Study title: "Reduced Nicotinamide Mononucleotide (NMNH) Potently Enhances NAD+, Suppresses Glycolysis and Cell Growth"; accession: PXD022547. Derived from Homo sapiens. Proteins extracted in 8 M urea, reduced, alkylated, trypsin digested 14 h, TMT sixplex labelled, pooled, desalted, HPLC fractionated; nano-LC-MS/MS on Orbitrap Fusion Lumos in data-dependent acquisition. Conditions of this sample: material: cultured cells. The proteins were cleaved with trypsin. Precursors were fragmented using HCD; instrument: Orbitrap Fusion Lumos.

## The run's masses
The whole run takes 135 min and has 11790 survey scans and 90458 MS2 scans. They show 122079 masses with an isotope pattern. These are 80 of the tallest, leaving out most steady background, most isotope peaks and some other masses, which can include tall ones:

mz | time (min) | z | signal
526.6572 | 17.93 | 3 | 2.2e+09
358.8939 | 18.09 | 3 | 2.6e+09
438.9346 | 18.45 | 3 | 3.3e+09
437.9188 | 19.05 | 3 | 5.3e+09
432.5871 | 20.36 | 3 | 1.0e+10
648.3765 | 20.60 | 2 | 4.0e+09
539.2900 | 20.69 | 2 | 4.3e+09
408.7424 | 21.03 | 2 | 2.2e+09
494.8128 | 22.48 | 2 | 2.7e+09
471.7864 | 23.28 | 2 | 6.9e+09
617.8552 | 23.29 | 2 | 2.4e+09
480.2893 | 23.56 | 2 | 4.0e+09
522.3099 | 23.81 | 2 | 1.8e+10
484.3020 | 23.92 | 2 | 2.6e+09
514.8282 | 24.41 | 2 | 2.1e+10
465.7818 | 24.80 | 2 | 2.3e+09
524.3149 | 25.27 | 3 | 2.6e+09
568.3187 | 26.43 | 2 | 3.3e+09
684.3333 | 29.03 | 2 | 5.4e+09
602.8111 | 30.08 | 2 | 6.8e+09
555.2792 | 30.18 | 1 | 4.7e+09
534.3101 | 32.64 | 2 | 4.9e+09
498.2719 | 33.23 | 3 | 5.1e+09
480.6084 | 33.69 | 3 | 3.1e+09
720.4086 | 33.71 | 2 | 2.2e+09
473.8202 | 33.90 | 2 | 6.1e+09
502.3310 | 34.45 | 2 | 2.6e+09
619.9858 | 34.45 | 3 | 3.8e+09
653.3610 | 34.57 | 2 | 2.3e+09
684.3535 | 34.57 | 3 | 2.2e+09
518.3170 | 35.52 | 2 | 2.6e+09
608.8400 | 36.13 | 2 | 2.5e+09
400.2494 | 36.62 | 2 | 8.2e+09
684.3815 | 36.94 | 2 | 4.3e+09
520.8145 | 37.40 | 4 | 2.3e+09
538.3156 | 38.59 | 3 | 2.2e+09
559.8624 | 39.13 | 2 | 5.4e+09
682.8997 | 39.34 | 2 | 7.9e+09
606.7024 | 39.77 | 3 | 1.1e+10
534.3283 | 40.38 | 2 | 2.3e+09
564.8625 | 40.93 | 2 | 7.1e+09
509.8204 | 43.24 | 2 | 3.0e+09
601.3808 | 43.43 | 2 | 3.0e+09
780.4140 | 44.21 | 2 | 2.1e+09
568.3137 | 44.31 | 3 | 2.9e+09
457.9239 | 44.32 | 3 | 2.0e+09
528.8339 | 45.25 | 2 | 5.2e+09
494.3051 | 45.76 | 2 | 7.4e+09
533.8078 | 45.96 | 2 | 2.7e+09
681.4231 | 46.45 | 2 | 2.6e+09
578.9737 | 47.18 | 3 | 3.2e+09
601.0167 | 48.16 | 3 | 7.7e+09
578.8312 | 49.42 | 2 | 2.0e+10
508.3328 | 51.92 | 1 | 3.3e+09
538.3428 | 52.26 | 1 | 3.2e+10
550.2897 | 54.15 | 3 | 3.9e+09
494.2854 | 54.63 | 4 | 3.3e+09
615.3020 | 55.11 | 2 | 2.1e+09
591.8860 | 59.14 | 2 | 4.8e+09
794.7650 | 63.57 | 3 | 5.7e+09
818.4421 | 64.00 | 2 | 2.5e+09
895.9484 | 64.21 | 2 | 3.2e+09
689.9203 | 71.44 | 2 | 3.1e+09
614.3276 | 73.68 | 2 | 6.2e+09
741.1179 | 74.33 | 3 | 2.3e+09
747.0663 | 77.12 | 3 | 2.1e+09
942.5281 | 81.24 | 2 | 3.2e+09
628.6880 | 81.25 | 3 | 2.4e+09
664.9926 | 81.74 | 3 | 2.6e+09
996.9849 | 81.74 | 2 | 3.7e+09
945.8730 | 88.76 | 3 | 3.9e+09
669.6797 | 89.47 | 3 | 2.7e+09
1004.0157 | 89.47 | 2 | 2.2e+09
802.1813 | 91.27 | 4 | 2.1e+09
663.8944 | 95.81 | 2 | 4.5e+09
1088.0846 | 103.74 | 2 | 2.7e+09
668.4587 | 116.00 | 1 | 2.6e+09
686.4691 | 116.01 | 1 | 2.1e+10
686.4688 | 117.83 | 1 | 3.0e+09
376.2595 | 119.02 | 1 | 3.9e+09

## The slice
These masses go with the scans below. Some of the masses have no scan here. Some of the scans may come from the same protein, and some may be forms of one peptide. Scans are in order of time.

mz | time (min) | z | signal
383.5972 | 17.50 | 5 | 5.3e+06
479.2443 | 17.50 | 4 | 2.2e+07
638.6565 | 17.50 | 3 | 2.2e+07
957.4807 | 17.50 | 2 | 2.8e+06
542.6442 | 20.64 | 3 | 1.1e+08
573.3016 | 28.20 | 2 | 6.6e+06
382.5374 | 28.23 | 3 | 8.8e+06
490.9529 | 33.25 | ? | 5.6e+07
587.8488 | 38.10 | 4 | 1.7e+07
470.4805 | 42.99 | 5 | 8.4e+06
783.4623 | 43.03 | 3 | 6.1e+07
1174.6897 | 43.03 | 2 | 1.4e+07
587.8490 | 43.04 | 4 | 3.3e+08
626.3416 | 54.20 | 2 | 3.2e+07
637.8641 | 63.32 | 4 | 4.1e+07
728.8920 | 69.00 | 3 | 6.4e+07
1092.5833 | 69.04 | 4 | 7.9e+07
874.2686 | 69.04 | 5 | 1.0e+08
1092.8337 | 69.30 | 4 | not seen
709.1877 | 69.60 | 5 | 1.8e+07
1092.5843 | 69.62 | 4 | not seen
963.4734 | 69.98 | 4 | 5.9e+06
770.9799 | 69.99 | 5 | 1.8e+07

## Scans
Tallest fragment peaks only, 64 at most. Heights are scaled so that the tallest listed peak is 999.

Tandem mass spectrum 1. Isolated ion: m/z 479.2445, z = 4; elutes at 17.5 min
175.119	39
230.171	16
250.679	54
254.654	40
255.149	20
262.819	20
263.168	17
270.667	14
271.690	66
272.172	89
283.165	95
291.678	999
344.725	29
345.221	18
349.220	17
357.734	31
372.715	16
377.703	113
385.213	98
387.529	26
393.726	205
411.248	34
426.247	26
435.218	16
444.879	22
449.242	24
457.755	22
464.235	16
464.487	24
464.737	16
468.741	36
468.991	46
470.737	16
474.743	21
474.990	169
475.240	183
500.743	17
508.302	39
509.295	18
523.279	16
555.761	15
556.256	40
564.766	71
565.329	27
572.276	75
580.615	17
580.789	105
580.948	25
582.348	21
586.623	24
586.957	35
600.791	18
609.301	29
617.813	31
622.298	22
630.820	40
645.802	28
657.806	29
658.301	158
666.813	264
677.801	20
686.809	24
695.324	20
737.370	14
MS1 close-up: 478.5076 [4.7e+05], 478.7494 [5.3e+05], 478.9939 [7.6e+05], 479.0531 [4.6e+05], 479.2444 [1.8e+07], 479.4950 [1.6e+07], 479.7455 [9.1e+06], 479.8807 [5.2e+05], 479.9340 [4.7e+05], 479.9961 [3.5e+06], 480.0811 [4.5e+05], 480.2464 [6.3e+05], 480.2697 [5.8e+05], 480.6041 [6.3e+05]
Proposed sequence: [+229.1629]-RREDQMDGDGPRPR, 99%
From: Surfeit locus protein 2 (SURF2, Q15527)
Peak identities: 175.119 y1, 230.171 cleaved tag, 254.654 y4-NH3²⁺, 255.149 y2-NH3, 262.819 b4³⁺, 263.168 y4²⁺, 271.690 b2²⁺, 272.172 y2, 283.165 y5-NH3²⁺, 291.678 y5²⁺, 377.703 y7²⁺, 385.213 b4-NH3²⁺, 387.529 b7³⁺, 393.726 b4²⁺, 411.248 y3-NH3, 435.218 y8²⁺, 444.879 b9³⁺, 449.242 b5-NH3²⁺, 457.755 b5²⁺, 474.743 precursor-H2O⁴⁺, 474.990 precursor-NH3⁴⁺, 475.240 precursor-NH3⁴⁺ 13C, 508.302 y4-NH3, 523.279 b6²⁺, 555.761 y10-H2O²⁺, 556.256 y10-NH3²⁺, 564.766 y10²⁺, 572.276 b7-NH3²⁺, 580.789 b7²⁺, 582.348 y5, 600.791 b8-NH3²⁺, 609.301 b8²⁺, 657.806 b9-H2O²⁺, 658.301 b9-NH3²⁺, 666.813 b9²⁺, 677.801 y12-H2O²⁺, 695.324 b10²⁺, 737.370 y7-NH3

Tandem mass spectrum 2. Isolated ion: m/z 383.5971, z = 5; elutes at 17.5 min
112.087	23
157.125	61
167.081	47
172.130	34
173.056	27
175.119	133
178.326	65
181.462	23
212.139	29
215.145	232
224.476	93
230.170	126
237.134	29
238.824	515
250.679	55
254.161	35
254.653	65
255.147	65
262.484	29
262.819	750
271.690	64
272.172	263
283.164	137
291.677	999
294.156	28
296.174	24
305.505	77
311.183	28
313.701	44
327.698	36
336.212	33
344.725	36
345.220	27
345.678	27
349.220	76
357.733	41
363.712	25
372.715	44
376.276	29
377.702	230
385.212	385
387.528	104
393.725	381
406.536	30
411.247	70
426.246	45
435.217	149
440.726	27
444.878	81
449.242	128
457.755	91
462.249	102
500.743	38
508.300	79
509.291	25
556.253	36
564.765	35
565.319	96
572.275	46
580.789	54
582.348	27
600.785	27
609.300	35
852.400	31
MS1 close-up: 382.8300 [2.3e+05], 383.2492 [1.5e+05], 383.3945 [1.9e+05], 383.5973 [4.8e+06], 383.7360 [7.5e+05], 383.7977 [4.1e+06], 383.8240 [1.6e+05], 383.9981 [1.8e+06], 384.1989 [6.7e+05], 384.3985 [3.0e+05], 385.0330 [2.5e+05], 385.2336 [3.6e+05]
The same neutral mass as scan 1, at another charge and at about the same time. The peaks in common include that scan's b9³⁺, y1, y2, y5, y5²⁺, y7²⁺, y8²⁺ and y10²⁺.
Proposed sequence: [+229.1629]-RREDQMDGDGPRPR, 99%
From: Surfeit locus protein 2 (SURF2, Q15527)
Peak identities: 112.087 Imm-R-NH3, 173.056 internal DG, 175.119 y1, 181.462 b2³⁺, 224.476 b3³⁺, 230.170 cleaved tag, 254.161 y2-H2O, 254.653 y4-NH3²⁺, 255.147 y2-NH3, 262.819 b4³⁺, 271.690 b2²⁺, 272.172 y2, 283.164 y5-NH3²⁺, 291.677 y5²⁺, 305.505 b5³⁺, 311.183 internal GPR, 327.698 b3-NH3²⁺, 336.212 b3²⁺, 377.702 y7²⁺, 385.212 b4-NH3²⁺, 387.528 b7³⁺, 393.725 b4²⁺, 406.536 b8³⁺, 411.247 y3-NH3, 435.217 y8²⁺, 444.878 b9³⁺, 449.242 b5-NH3²⁺, 457.755 b5²⁺, 508.300 y4-NH3, 556.253 y10-NH3²⁺, 564.765 y10²⁺, 565.319 y5-NH3, 572.275 b7-NH3²⁺, 580.789 b7²⁺, 582.348 y5, 600.785 b8-NH3²⁺, 609.300 b8²⁺, 852.400 y8-NH3

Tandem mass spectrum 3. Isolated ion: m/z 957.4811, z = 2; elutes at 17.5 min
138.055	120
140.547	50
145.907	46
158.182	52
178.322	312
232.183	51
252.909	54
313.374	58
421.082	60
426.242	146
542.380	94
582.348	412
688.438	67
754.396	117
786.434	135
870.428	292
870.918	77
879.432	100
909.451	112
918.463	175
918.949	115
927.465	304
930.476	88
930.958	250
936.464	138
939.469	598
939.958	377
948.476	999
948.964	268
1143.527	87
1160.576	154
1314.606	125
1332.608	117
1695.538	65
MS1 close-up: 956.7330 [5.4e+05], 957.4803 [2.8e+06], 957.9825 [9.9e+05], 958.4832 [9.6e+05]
Proposed sequence: [+229.1629]-RREDQMDGDGPRPR, 90%
From: Surfeit locus protein 2 (SURF2, Q15527)
Peak identities: 542.380 b2, 582.348 y5, 754.396 y7, 786.434 b4, 870.428 b13²⁺, 948.476 precursor-H2O²⁺, 948.964 precursor-NH3²⁺, 1143.527 b7-NH3, 1160.576 b7, 1314.606 b9-H2O, 1332.608 b9

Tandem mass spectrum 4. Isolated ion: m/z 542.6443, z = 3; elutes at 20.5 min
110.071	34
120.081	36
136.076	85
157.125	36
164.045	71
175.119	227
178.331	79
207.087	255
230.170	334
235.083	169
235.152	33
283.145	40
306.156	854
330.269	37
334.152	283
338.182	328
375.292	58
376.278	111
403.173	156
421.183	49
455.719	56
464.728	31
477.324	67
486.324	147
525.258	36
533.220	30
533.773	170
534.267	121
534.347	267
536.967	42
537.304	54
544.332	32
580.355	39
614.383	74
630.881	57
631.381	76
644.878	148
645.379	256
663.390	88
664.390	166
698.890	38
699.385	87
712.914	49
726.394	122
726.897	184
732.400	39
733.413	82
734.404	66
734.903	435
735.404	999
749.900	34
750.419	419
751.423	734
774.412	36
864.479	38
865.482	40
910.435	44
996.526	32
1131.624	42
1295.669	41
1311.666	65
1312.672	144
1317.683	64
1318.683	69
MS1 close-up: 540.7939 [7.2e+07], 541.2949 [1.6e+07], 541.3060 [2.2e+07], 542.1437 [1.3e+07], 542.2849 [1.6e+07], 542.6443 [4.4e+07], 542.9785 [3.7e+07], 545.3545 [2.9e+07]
Proposed sequence: K[+229.1629]QQMGK[+229.1629]EYR, 70%
From: 14-3-3 protein beta/alpha (YWHAB, P31946), if the peptide is right
Peak identities: 136.076 Imm-Y, 175.119 y1, 230.170 cleaved tag, 235.152 b2-NH3²⁺, 330.269 a1, 338.182 y2, 486.324 b2, 536.967 precursor-NH3³⁺, 537.304 precursor-NH3³⁺ 13C, 580.355 b6²⁺, 614.383 b3, 644.878 b7²⁺, 864.479 y5-NH3, 865.482 y5-NH3 13C

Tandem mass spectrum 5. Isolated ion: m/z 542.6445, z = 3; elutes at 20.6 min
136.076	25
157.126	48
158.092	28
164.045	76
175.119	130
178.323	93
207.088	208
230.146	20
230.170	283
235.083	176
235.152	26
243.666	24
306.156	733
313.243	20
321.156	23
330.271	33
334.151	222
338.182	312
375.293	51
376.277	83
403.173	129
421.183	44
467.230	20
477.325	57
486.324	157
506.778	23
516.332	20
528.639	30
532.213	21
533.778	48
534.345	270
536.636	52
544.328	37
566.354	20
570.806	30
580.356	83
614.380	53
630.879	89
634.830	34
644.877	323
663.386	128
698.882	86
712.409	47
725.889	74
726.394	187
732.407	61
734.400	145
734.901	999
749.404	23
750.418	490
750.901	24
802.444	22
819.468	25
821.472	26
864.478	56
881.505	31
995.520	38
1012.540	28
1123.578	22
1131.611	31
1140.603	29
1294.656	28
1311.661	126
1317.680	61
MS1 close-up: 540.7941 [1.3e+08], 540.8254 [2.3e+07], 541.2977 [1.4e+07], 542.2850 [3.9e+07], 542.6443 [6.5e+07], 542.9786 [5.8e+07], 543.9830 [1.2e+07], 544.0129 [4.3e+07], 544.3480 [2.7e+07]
Proposed sequence: K[+229.1629]QQMGK[+229.1629]EYR, 75%; alternatively [+229.1629]-KQQMGK[+229.1629]EYR, 25%
The doubt is over which residue is modified.
From: 14-3-3 protein beta/alpha (YWHAB, P31946)
Peak identities (best match): 136.076 Imm-Y, 158.092 y1-NH3, 175.119 y1, 230.170 cleaved tag, 235.152 b2-NH3²⁺, 243.666 b2²⁺, 321.156 y2-NH3, 330.271 a1, 338.182 y2, 467.230 y3, 486.324 b2, 506.778 y6²⁺, 536.636 precursor-H2O³⁺, 544.328 internal GK[+229.1629]E, 570.806 y7²⁺, 580.356 b6²⁺, 614.380 b3, 634.830 y8²⁺, 644.877 b7²⁺, 802.444 b5, 864.478 y5-NH3, 881.505 y5, 995.520 y6-NH3, 1012.540 y6, 1123.578 y7-NH3, 1140.603 y7

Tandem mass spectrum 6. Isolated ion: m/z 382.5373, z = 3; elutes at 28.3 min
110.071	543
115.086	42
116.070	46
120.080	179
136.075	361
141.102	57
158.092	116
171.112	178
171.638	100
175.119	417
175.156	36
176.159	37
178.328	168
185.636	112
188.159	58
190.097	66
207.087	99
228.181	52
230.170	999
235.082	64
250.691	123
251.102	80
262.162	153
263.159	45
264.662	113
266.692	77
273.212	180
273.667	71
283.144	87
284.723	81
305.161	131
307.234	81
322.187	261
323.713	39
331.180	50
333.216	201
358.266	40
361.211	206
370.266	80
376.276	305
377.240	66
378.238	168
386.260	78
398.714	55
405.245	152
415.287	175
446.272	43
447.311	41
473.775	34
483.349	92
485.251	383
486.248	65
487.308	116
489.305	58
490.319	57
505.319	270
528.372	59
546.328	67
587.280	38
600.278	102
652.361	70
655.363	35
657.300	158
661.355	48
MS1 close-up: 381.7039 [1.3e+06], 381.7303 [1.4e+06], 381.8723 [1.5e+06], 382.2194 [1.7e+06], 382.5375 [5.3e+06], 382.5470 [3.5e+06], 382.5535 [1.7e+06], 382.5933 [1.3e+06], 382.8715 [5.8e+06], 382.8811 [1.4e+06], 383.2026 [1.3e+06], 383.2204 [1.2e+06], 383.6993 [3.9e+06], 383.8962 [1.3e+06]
Proposed sequence: MK[+229.1629]GDYFR, 95%
From: 14-3-3 protein beta/alpha (YWHAB, P31946) (or a close relative)
Peak identities: 120.080 Imm-F, 136.075 Imm-Y, 158.092 y1-NH3, 175.119 y1, 230.170 cleaved tag, 264.662 b3-H2O²⁺, 273.667 b3²⁺, 305.161 y2-NH3, 322.187 y2, 331.180 b4²⁺, 485.251 y3, 486.248 b6²⁺, 489.305 b2, 546.328 b3, 600.278 y4, 657.300 y5, 661.355 b4

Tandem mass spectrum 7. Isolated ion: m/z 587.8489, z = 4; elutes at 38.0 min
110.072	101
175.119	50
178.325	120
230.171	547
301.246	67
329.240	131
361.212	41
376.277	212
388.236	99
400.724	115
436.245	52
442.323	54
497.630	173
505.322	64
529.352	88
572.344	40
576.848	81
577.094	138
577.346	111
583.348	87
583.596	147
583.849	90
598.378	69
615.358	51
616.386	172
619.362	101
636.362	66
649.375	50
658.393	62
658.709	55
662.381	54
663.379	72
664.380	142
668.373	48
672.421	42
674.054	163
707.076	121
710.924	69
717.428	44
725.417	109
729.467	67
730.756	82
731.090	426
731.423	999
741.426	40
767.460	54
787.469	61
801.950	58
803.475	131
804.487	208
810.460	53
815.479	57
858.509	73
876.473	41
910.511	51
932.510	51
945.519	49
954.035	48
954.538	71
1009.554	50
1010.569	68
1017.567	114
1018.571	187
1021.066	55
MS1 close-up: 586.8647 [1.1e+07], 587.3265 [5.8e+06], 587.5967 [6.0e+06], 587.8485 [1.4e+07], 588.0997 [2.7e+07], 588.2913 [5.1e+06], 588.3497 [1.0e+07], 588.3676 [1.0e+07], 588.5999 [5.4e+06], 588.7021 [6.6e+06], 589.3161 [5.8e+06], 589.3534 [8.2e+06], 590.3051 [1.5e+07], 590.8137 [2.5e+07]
Proposed sequence: [+229.1629]-VISSIEQK[+229.1629]TERNEK[+229.1629], 99%
From: 14-3-3 protein beta/alpha (YWHAB, P31946)
Peak identities: 230.171 cleaved tag, 301.246 a1, 329.240 b1, 376.277 y1, 388.236 y4²⁺, 442.323 b2, 497.630 y8³⁺, 505.322 y2, 529.352 b3, 577.346 b11³⁺, 583.348 precursor-H2O⁴⁺, 583.596 precursor-NH3⁴⁺, 583.849 precursor-NH3⁴⁺ 13C, 598.378 b4-H2O, 615.358 b12³⁺, 616.386 b4, 619.362 y3, 636.362 y12³⁺, 672.421 b8²⁺, 674.054 y13³⁺, 729.467 b5, 787.469 b10²⁺, 801.950 y9-NH3²⁺, 810.460 y9²⁺, 858.509 b6, 910.511 y11²⁺, 945.519 y12-NH3²⁺, 954.035 y12²⁺, 954.538 y12²⁺ 13C, 1010.569 y13²⁺

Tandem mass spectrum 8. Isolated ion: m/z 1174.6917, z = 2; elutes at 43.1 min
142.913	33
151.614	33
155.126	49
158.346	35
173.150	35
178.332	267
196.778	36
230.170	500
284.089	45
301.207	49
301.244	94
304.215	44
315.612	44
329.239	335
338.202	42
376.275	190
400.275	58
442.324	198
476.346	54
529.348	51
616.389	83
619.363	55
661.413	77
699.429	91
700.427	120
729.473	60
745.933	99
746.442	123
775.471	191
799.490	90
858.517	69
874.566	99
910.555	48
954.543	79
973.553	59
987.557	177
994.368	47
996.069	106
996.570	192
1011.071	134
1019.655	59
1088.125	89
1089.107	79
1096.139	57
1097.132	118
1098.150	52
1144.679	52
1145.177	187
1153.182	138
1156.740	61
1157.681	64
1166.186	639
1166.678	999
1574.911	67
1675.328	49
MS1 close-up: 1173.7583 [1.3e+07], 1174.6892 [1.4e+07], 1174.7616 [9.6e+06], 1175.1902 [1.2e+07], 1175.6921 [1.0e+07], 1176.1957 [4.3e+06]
The same neutral mass as scan 7, at another charge, but 5 min later. Recurring here: scan 7's b1, b2, b4, b5, b6, y1 and y3.
Proposed sequence: [+229.1629]-VISSIEQK[+229.1629]TERNEK[+229.1629], 99%
From: 14-3-3 protein beta/alpha (YWHAB, P31946)
Peak identities: 230.170 cleaved tag, 301.244 a1, 329.239 b1, 376.275 y1, 442.324 b2, 616.389 b4, 619.363 y3, 729.473 b5, 745.933 y8²⁺, 775.471 y4, 858.517 b6, 1166.186 precursor-NH3²⁺, 1166.678 precursor-NH3²⁺ 13C

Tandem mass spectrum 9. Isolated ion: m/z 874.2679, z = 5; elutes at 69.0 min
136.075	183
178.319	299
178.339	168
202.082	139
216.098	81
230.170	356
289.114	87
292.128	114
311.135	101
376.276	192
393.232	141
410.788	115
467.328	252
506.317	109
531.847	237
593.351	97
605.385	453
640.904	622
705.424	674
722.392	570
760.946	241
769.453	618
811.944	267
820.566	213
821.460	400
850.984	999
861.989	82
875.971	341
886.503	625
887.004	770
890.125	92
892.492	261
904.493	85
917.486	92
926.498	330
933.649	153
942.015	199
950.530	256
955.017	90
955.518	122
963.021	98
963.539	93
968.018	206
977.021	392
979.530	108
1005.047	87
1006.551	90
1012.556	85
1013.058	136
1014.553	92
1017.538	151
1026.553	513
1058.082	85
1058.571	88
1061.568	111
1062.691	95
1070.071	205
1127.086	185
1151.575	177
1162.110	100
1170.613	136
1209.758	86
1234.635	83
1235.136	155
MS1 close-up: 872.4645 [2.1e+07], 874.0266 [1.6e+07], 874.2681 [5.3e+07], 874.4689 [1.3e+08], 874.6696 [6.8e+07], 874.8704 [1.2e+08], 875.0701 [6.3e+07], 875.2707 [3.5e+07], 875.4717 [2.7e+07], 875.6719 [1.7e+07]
Proposed sequence: [+229.1629]-YLSEVASGDNK[+229.1629]QTTVSNSQQAYQEAFEISK[+229.1629]K[+229.1629], 99%
From: 14-3-3 protein beta/alpha (YWHAB, P31946)
Peak identities: 136.075 Imm-Y, 202.082 internal SN, 216.098 internal SQ, 230.170 cleaved tag, 289.114 internal SNS, 292.128 internal YQ, 376.276 y1, 393.232 b1, 410.788 y3²⁺, 467.328 y4²⁺, 506.317 b2, 531.847 y5²⁺, 593.351 b3, 605.385 y6²⁺, 640.904 y7²⁺, 705.424 y8²⁺, 722.392 b4, 760.946 y9-NH3²⁺, 769.453 y9²⁺, 811.944 b11²⁺, 820.566 y3, 821.460 b5, 850.984 y10²⁺, 875.971 b12²⁺, 886.503 y11²⁺, 887.004 y11²⁺ 13C, 892.492 b6, 917.486 b13-H2O²⁺, 926.498 b13²⁺, 933.649 y4, 942.015 y12-NH3²⁺, 950.530 y12²⁺, 968.018 b14-H2O²⁺, 977.021 b14²⁺, 979.530 b7, 1014.553 y13²⁺, 1017.538 b15-H2O²⁺, 1026.553 b15²⁺, 1058.082 y14²⁺, 1062.691 y5, 1070.071 b16²⁺, 1127.086 b17²⁺, 1151.575 b9, 1170.613 b18²⁺, 1209.758 y6, 1234.635 b19²⁺, 1235.136 b19²⁺ 13C

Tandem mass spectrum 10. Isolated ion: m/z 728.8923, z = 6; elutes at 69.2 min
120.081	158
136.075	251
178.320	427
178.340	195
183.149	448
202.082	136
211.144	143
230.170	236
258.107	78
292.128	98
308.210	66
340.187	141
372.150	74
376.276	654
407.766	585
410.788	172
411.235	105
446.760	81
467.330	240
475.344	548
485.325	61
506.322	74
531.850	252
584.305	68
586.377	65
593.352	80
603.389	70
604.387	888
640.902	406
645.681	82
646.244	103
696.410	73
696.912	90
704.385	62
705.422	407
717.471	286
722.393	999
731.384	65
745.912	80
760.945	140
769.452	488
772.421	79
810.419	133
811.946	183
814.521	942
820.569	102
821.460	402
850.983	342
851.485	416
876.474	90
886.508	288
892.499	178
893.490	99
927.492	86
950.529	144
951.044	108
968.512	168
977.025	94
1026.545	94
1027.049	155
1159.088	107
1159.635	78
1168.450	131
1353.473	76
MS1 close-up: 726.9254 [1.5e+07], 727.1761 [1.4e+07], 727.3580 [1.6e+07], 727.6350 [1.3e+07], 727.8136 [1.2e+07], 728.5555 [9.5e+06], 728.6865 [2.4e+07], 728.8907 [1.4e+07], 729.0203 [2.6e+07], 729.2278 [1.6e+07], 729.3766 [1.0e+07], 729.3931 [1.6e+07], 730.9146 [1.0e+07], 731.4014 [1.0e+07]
Proposed sequence: [+229.1629]-YLSEVASGDNK[+229.1629]QTTVSNSQQAYQEAFEISK[+229.1629]K[+229.1629] via the M+1 peak, 98%
From: 14-3-3 protein beta/alpha (YWHAB, P31946)
Peak identities: 120.081 Imm-F, 136.075 Imm-Y, 202.082 internal SN, 230.170 cleaved tag, 258.107 internal QE, 292.128 internal YQ, 376.276 y1, 410.788 y3²⁺, 467.330 y4²⁺, 506.322 b2, 531.850 y5²⁺, 593.352 b3, 640.902 y7²⁺, 696.410 y8-H2O²⁺, 696.912 y8-NH3²⁺, 704.385 b4-H2O, 705.422 y8²⁺, 722.393 b4, 760.945 y9-NH3²⁺, 769.452 y9²⁺, 811.946 b11²⁺, 820.569 y3, 821.460 b5, 850.983 y10²⁺, 851.485 y10²⁺ 13C, 886.508 y11²⁺, 892.499 b6, 950.529 y12²⁺, 968.512 b14-NH3²⁺, 977.025 b14²⁺, 1026.545 b15²⁺, 1027.049 b15²⁺ 13C

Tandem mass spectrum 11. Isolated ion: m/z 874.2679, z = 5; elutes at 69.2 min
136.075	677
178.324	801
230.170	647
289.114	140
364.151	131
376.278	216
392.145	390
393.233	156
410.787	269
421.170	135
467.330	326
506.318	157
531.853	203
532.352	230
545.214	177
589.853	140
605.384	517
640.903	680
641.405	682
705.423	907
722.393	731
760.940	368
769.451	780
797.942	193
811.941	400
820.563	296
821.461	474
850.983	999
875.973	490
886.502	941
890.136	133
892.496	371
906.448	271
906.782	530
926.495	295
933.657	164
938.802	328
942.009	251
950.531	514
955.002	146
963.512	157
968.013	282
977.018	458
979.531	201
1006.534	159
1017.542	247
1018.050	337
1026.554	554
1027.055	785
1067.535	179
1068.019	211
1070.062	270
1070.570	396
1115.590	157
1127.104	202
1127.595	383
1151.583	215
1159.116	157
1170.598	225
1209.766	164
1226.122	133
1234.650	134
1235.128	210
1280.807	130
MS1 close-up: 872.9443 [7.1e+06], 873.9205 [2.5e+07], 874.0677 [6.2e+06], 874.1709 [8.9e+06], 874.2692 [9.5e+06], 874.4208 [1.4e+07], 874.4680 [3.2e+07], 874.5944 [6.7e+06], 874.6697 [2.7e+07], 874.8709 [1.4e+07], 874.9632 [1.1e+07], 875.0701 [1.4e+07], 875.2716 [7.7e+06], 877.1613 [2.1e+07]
The same precursor as scan 9 and at about the same time. Shared peaks include scan 9's y6, y6²⁺, y7²⁺, y8²⁺, y9²⁺, y10²⁺, y11²⁺ and y12²⁺.
Proposed sequence: [+229.1629]-YLSEVASGDNK[+229.1629]QTTVSNSQQAYQEAFEISK[+229.1629]K[+229.1629], 99%
From: 14-3-3 protein beta/alpha (YWHAB, P31946)
Peak identities: 136.075 Imm-Y, 230.170 cleaved tag, 289.114 internal SNS, 376.278 y1, 393.233 b1, 410.787 y3²⁺, 421.170 internal YQE, 467.330 y4²⁺, 506.318 b2, 531.853 y5²⁺, 532.352 y5²⁺ 13C, 605.384 y6²⁺, 640.903 y7²⁺, 641.405 y7²⁺ 13C, 705.423 y8²⁺, 722.393 b4, 760.940 y9-NH3²⁺, 769.451 y9²⁺, 811.941 b11²⁺, 820.563 y3, 821.461 b5, 850.983 y10²⁺, 875.973 b12²⁺, 886.502 y11²⁺, 892.496 b6, 926.495 b13²⁺, 933.657 y4, 942.009 y12-NH3²⁺, 950.531 y12²⁺, 968.013 b14-H2O²⁺, 977.018 b14²⁺, 979.531 b7, 1017.542 b15-H2O²⁺, 1018.050 b15-NH3²⁺, 1026.554 b15²⁺, 1027.055 b15²⁺ 13C, 1070.062 b16²⁺, 1070.570 b16²⁺ 13C, 1127.104 b17²⁺, 1151.583 b9, 1170.598 b18²⁺, 1209.766 y6, 1226.122 b19-NH3²⁺, 1234.650 b19²⁺, 1280.807 y7

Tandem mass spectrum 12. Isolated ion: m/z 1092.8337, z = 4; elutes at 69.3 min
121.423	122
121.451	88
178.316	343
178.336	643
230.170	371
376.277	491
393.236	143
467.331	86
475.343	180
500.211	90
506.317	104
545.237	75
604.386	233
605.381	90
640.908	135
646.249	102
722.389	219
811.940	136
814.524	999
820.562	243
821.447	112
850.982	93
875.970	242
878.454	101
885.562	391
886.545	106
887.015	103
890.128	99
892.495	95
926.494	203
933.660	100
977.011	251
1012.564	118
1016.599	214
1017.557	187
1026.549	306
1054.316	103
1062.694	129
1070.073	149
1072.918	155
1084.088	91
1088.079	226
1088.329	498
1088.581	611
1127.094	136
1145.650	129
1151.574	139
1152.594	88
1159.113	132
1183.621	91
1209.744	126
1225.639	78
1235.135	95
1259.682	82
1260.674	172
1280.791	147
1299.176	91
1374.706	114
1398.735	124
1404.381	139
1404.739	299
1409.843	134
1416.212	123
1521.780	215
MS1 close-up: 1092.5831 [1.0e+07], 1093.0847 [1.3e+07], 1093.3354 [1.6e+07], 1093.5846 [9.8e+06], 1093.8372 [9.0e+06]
Proposed sequence: [+229.1629]-YLSEVASGDNK[+229.1629]QTTVSNSQQAYQEAFEISK[+229.1629]K[+229.1629] via the M+1 peak, 55%; alternatively [+229.1629]-YLSEVASGDNK[+229.1629]QTTVSN[+0.9840]SQQAYQEAFEISK[+229.1629]K[+229.1629], 15%; alternatively [+229.1629]-YLSEVASGDNK[+229.1629]QTTVSNSQ[+0.9840]QAYQEAFEISK[+229.1629]K[+229.1629], 10%
From: 14-3-3 protein beta/alpha (YWHAB, P31946)
Peak identities (best match): 230.170 cleaved tag, 376.277 y1, 393.236 b1, 467.331 y4²⁺, 506.317 b2, 605.381 y6²⁺, 640.908 y7²⁺, 722.389 b4, 811.940 b11²⁺, 820.562 y3, 821.447 b5, 850.982 y10²⁺, 875.970 b12²⁺, 892.495 b6, 926.494 b13²⁺, 933.660 y4, 977.011 b14²⁺, 1017.557 b15-H2O²⁺, 1026.549 b15²⁺, 1062.694 y5, 1070.073 b16²⁺, 1072.918 y22³⁺, 1088.079 precursor-H2O⁴⁺, 1088.329 precursor-NH3⁴⁺, 1088.581 precursor-NH3⁴⁺ 13C, 1127.094 b17²⁺, 1151.574 b9, 1209.744 y6, 1225.639 b19-H2O²⁺, 1280.791 y7, 1409.843 y8

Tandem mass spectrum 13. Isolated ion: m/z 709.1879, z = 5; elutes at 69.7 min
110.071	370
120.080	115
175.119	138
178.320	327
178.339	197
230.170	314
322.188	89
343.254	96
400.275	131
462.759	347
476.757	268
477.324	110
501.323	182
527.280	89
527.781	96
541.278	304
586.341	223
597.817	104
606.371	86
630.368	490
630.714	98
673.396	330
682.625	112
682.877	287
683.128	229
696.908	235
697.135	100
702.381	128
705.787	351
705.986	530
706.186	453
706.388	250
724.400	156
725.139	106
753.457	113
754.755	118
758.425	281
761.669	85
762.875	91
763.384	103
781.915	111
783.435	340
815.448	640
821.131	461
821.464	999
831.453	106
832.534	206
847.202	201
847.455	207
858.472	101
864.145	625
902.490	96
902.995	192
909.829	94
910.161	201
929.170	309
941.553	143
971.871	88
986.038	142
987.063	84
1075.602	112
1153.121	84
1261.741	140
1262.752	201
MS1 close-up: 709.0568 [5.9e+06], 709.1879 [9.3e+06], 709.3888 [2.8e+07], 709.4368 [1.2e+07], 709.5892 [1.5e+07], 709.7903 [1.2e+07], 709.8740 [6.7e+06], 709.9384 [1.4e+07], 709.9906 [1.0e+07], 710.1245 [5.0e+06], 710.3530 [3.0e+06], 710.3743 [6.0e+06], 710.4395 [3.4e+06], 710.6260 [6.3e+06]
Proposed sequence: [+229.1629]-AVTEQGHELSNEERNLLSVAYK[+229.1629]NVVGAR, 90%
From: 14-3-3 protein beta/alpha (YWHAB, P31946)
Peak identities: 110.071 Imm-H, 175.119 y1, 230.170 cleaved tag, 400.275 b2, 476.757 b7²⁺, 501.323 b3, 541.278 b8²⁺, 597.817 b9²⁺, 630.368 b4, 673.396 y16³⁺, 696.908 y11²⁺, 705.787 precursor-NH3⁵⁺, 705.986 precursor-NH3⁵⁺ 13C, 706.186 precursor-NH3⁵⁺ 13C2, 706.388 precursor-NH3⁵⁺ 13C3, 753.457 y12²⁺, 758.425 b5, 762.875 b12²⁺, 783.435 y19³⁺, 815.448 b6, 821.131 y20³⁺, 821.464 y20³⁺ 13C, 864.145 y21³⁺, 909.829 y22³⁺, 910.161 y22³⁺ 13C
Likely interfering peptide: [+229.1629]-LQDLLETK[+229.1629], charge 2, m/z 709.44; its peaks: 477.324 y2, 586.341 b3, 606.371 y3, 832.534 y5, 941.553 b6

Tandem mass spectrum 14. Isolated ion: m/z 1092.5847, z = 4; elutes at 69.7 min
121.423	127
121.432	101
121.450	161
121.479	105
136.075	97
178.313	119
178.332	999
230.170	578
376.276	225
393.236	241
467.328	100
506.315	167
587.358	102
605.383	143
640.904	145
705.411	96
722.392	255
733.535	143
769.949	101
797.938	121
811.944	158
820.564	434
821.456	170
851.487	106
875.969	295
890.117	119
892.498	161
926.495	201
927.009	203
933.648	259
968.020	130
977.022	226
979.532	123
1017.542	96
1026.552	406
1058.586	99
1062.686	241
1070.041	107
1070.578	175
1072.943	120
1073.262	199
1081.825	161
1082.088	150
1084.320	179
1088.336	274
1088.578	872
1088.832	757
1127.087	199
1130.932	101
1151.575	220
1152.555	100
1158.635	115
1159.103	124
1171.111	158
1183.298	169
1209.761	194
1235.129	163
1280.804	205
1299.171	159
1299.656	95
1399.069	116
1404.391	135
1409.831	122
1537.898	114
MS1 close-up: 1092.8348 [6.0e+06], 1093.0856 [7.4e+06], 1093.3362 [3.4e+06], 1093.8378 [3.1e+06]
Same neutral mass as scan 9, at another charge. The peaks in common include that scan's y1, y3, y4, y4²⁺, y5, y6, y6²⁺ and y7²⁺.
Proposed sequence: [+229.1629]-YLSEVASGDNK[+229.1629]QTTVSNSQQAYQEAFEISK[+229.1629]K[+229.1629], 99%
From: 14-3-3 protein beta/alpha (YWHAB, P31946)
Peak identities: 136.075 Imm-Y, 230.170 cleaved tag, 376.276 y1, 393.236 b1, 467.328 y4²⁺, 506.315 b2, 605.383 y6²⁺, 640.904 y7²⁺, 722.392 b4, 733.535 y2, 811.944 b11²⁺, 820.564 y3, 821.456 b5, 875.969 b12²⁺, 892.498 b6, 926.495 b13²⁺, 933.648 y4, 968.020 b14-H2O²⁺, 977.022 b14²⁺, 979.532 b7, 1017.542 b15-H2O²⁺, 1026.552 b15²⁺, 1062.686 y5, 1088.336 precursor-NH3⁴⁺, 1088.578 precursor-NH3⁴⁺ 13C, 1088.832 precursor-NH3⁴⁺ 13C2, 1127.087 b17²⁺, 1151.575 b9, 1209.761 y6, 1280.804 y7, 1409.831 y8, 1537.898 y9

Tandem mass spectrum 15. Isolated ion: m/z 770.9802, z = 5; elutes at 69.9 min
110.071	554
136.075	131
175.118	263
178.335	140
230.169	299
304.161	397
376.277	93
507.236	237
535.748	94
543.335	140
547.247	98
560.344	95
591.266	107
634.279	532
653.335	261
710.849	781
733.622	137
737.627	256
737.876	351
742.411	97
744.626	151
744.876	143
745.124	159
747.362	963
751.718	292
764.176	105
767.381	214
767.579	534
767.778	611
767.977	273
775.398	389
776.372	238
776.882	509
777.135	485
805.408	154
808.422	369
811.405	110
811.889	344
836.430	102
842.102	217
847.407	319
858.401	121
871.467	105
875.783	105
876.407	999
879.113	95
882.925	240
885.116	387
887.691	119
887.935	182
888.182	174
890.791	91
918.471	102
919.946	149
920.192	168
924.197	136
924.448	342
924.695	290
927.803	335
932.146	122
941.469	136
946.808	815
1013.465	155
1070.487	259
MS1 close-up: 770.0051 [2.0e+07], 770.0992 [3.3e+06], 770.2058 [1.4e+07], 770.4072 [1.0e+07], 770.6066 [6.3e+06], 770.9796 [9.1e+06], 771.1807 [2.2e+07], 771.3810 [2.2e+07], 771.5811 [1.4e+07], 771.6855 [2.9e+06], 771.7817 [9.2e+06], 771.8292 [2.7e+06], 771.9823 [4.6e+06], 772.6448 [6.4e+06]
Proposed sequence: [+229.1629]-LAEQAERYDDMAAAMK[+229.1629]AVTEQGHELSNEER, 99%
From: 14-3-3 protein beta/alpha (YWHAB, P31946)
Peak identities: 110.071 Imm-H, 136.075 Imm-Y, 175.118 y1, 230.169 cleaved tag, 304.161 y2, 507.236 y8²⁺, 535.748 y9²⁺, 543.335 b3, 547.247 y4, 560.344 internal AMK[+229.1629], 591.266 y10-NH3²⁺, 634.279 y5, 653.335 b9²⁺, 710.849 b10²⁺, 747.362 y6, 751.718 b16³⁺, 767.381 y19³⁺, 767.579 precursor-NH3⁵⁺, 767.778 precursor-NH3⁵⁺ 13C, 767.977 precursor-NH3⁵⁺ 13C2, 775.398 b17³⁺, 776.372 b11²⁺, 808.422 b18³⁺, 811.889 b12²⁺, 842.102 b19³⁺, 847.407 b13²⁺, 858.401 y7-H2O, 871.467 b6, 876.407 y7, 882.925 b14²⁺, 885.116 b20³⁺, 927.803 b21³⁺, 946.808 b22³⁺, 1013.465 y8, 1070.487 y9

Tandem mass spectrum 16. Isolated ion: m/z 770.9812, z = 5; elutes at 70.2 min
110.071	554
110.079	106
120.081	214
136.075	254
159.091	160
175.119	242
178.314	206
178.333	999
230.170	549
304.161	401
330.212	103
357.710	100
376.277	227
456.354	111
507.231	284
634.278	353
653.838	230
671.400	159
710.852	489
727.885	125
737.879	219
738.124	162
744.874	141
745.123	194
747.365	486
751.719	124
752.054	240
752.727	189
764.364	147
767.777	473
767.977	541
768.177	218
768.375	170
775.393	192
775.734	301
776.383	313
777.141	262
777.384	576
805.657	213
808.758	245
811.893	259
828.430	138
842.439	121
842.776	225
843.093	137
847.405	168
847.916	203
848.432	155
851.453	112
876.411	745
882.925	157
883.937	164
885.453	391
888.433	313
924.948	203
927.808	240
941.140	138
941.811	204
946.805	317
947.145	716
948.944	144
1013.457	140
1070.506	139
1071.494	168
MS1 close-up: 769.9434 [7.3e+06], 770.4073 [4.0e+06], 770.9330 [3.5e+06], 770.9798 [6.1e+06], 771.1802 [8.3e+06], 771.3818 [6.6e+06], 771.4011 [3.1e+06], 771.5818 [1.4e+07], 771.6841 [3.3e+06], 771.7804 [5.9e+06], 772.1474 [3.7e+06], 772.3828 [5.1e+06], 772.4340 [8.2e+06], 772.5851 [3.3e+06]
Same precursor as scan 15 and at about the same time. Recurring here: that scan's y1, y2, y5, y6, y7, y8, y8²⁺ and y9.
Proposed sequence: [+229.1629]-LAEQAERYDDMAAAMK[+229.1629]AVTEQGHELSNEER, 99%
From: 14-3-3 protein beta/alpha (YWHAB, P31946)
Peak identities: 110.071 Imm-H, 136.075 Imm-Y, 175.119 y1, 230.170 cleaved tag, 304.161 y2, 507.231 y8²⁺, 634.278 y5, 671.400 b4, 710.852 b10²⁺, 747.365 y6, 751.719 b16³⁺, 752.054 b16³⁺ 13C, 764.364 y13²⁺, 775.393 b17³⁺, 775.734 b17³⁺ 13C, 776.383 b11²⁺, 811.893 b12²⁺, 847.405 b13²⁺, 876.411 y7, 882.925 b14²⁺, 927.808 b21³⁺, 946.805 b22³⁺, 947.145 b22³⁺ 13C, 1013.457 y8, 1070.506 y9

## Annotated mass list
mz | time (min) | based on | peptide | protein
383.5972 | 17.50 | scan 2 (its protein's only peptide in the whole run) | [+229.1629]-RREDQMDGDGPRPR | SURF2 (rests on one peptide)
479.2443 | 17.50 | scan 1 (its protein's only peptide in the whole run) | [+229.1629]-RREDQMDGDGPRPR | SURF2 (rests on one peptide)
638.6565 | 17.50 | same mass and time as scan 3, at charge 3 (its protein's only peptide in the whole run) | [+229.1629]-RREDQMDGDGPRPR | SURF2 (rests on one peptide)
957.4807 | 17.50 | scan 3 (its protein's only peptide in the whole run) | [+229.1629]-RREDQMDGDGPRPR | SURF2 (rests on one peptide)
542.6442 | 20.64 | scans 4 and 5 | K[+229.1629]QQMGK[+229.1629]EYR (site uncertain) | YWHAB
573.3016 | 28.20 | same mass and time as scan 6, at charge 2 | MK[+229.1629]GDYFR | YWHAB (or a close relative)
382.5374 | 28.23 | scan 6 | MK[+229.1629]GDYFR | YWHAB (or a close relative)
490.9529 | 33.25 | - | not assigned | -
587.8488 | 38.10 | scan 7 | [+229.1629]-VISSIEQK[+229.1629]TERNEK[+229.1629] | YWHAB
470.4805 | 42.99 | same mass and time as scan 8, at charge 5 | [+229.1629]-VISSIEQK[+229.1629]TERNEK[+229.1629] | YWHAB
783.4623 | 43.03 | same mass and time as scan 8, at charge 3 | [+229.1629]-VISSIEQK[+229.1629]TERNEK[+229.1629] | YWHAB
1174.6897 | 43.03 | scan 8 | [+229.1629]-VISSIEQK[+229.1629]TERNEK[+229.1629] | YWHAB
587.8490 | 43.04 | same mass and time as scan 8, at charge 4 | [+229.1629]-VISSIEQK[+229.1629]TERNEK[+229.1629] | YWHAB
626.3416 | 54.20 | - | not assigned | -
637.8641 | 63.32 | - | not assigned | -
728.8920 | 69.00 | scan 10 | [+229.1629]-YLSEVASGDNK[+229.1629]QTTVSNSQQAYQEAFEISK[+229.1629]K[+229.1629] via the M+1 peak | YWHAB
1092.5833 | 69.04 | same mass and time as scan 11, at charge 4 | [+229.1629]-YLSEVASGDNK[+229.1629]QTTVSNSQQAYQEAFEISK[+229.1629]K[+229.1629] | YWHAB
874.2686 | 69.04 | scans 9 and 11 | [+229.1629]-YLSEVASGDNK[+229.1629]QTTVSNSQQAYQEAFEISK[+229.1629]K[+229.1629] | YWHAB
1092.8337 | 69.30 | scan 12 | [+229.1629]-YLSEVASGDNK[+229.1629]QTTVSNSQQAYQEAFEISK[+229.1629]K[+229.1629] via the M+1 peak (modification uncertain) | YWHAB
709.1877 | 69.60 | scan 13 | [+229.1629]-AVTEQGHELSNEERNLLSVAYK[+229.1629]NVVGAR | YWHAB
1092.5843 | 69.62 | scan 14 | [+229.1629]-YLSEVASGDNK[+229.1629]QTTVSNSQQAYQEAFEISK[+229.1629]K[+229.1629] | YWHAB
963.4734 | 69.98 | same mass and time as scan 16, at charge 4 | [+229.1629]-LAEQAERYDDMAAAMK[+229.1629]AVTEQGHELSNEER | YWHAB
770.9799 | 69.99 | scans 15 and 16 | [+229.1629]-LAEQAERYDDMAAAMK[+229.1629]AVTEQGHELSNEER | YWHAB

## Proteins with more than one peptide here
- Scans 5, 6, 7, 8, 9, 10, 11, 12, 13, 14, 15 and 16: 6 peptides of 14-3-3 protein beta/alpha (YWHAB, P31946). These scans cover residues 14-57, 63-85 and 123-160 of its 246 residues. 1 of the peptides could also come from a close relative. Scan 4 may belong here too.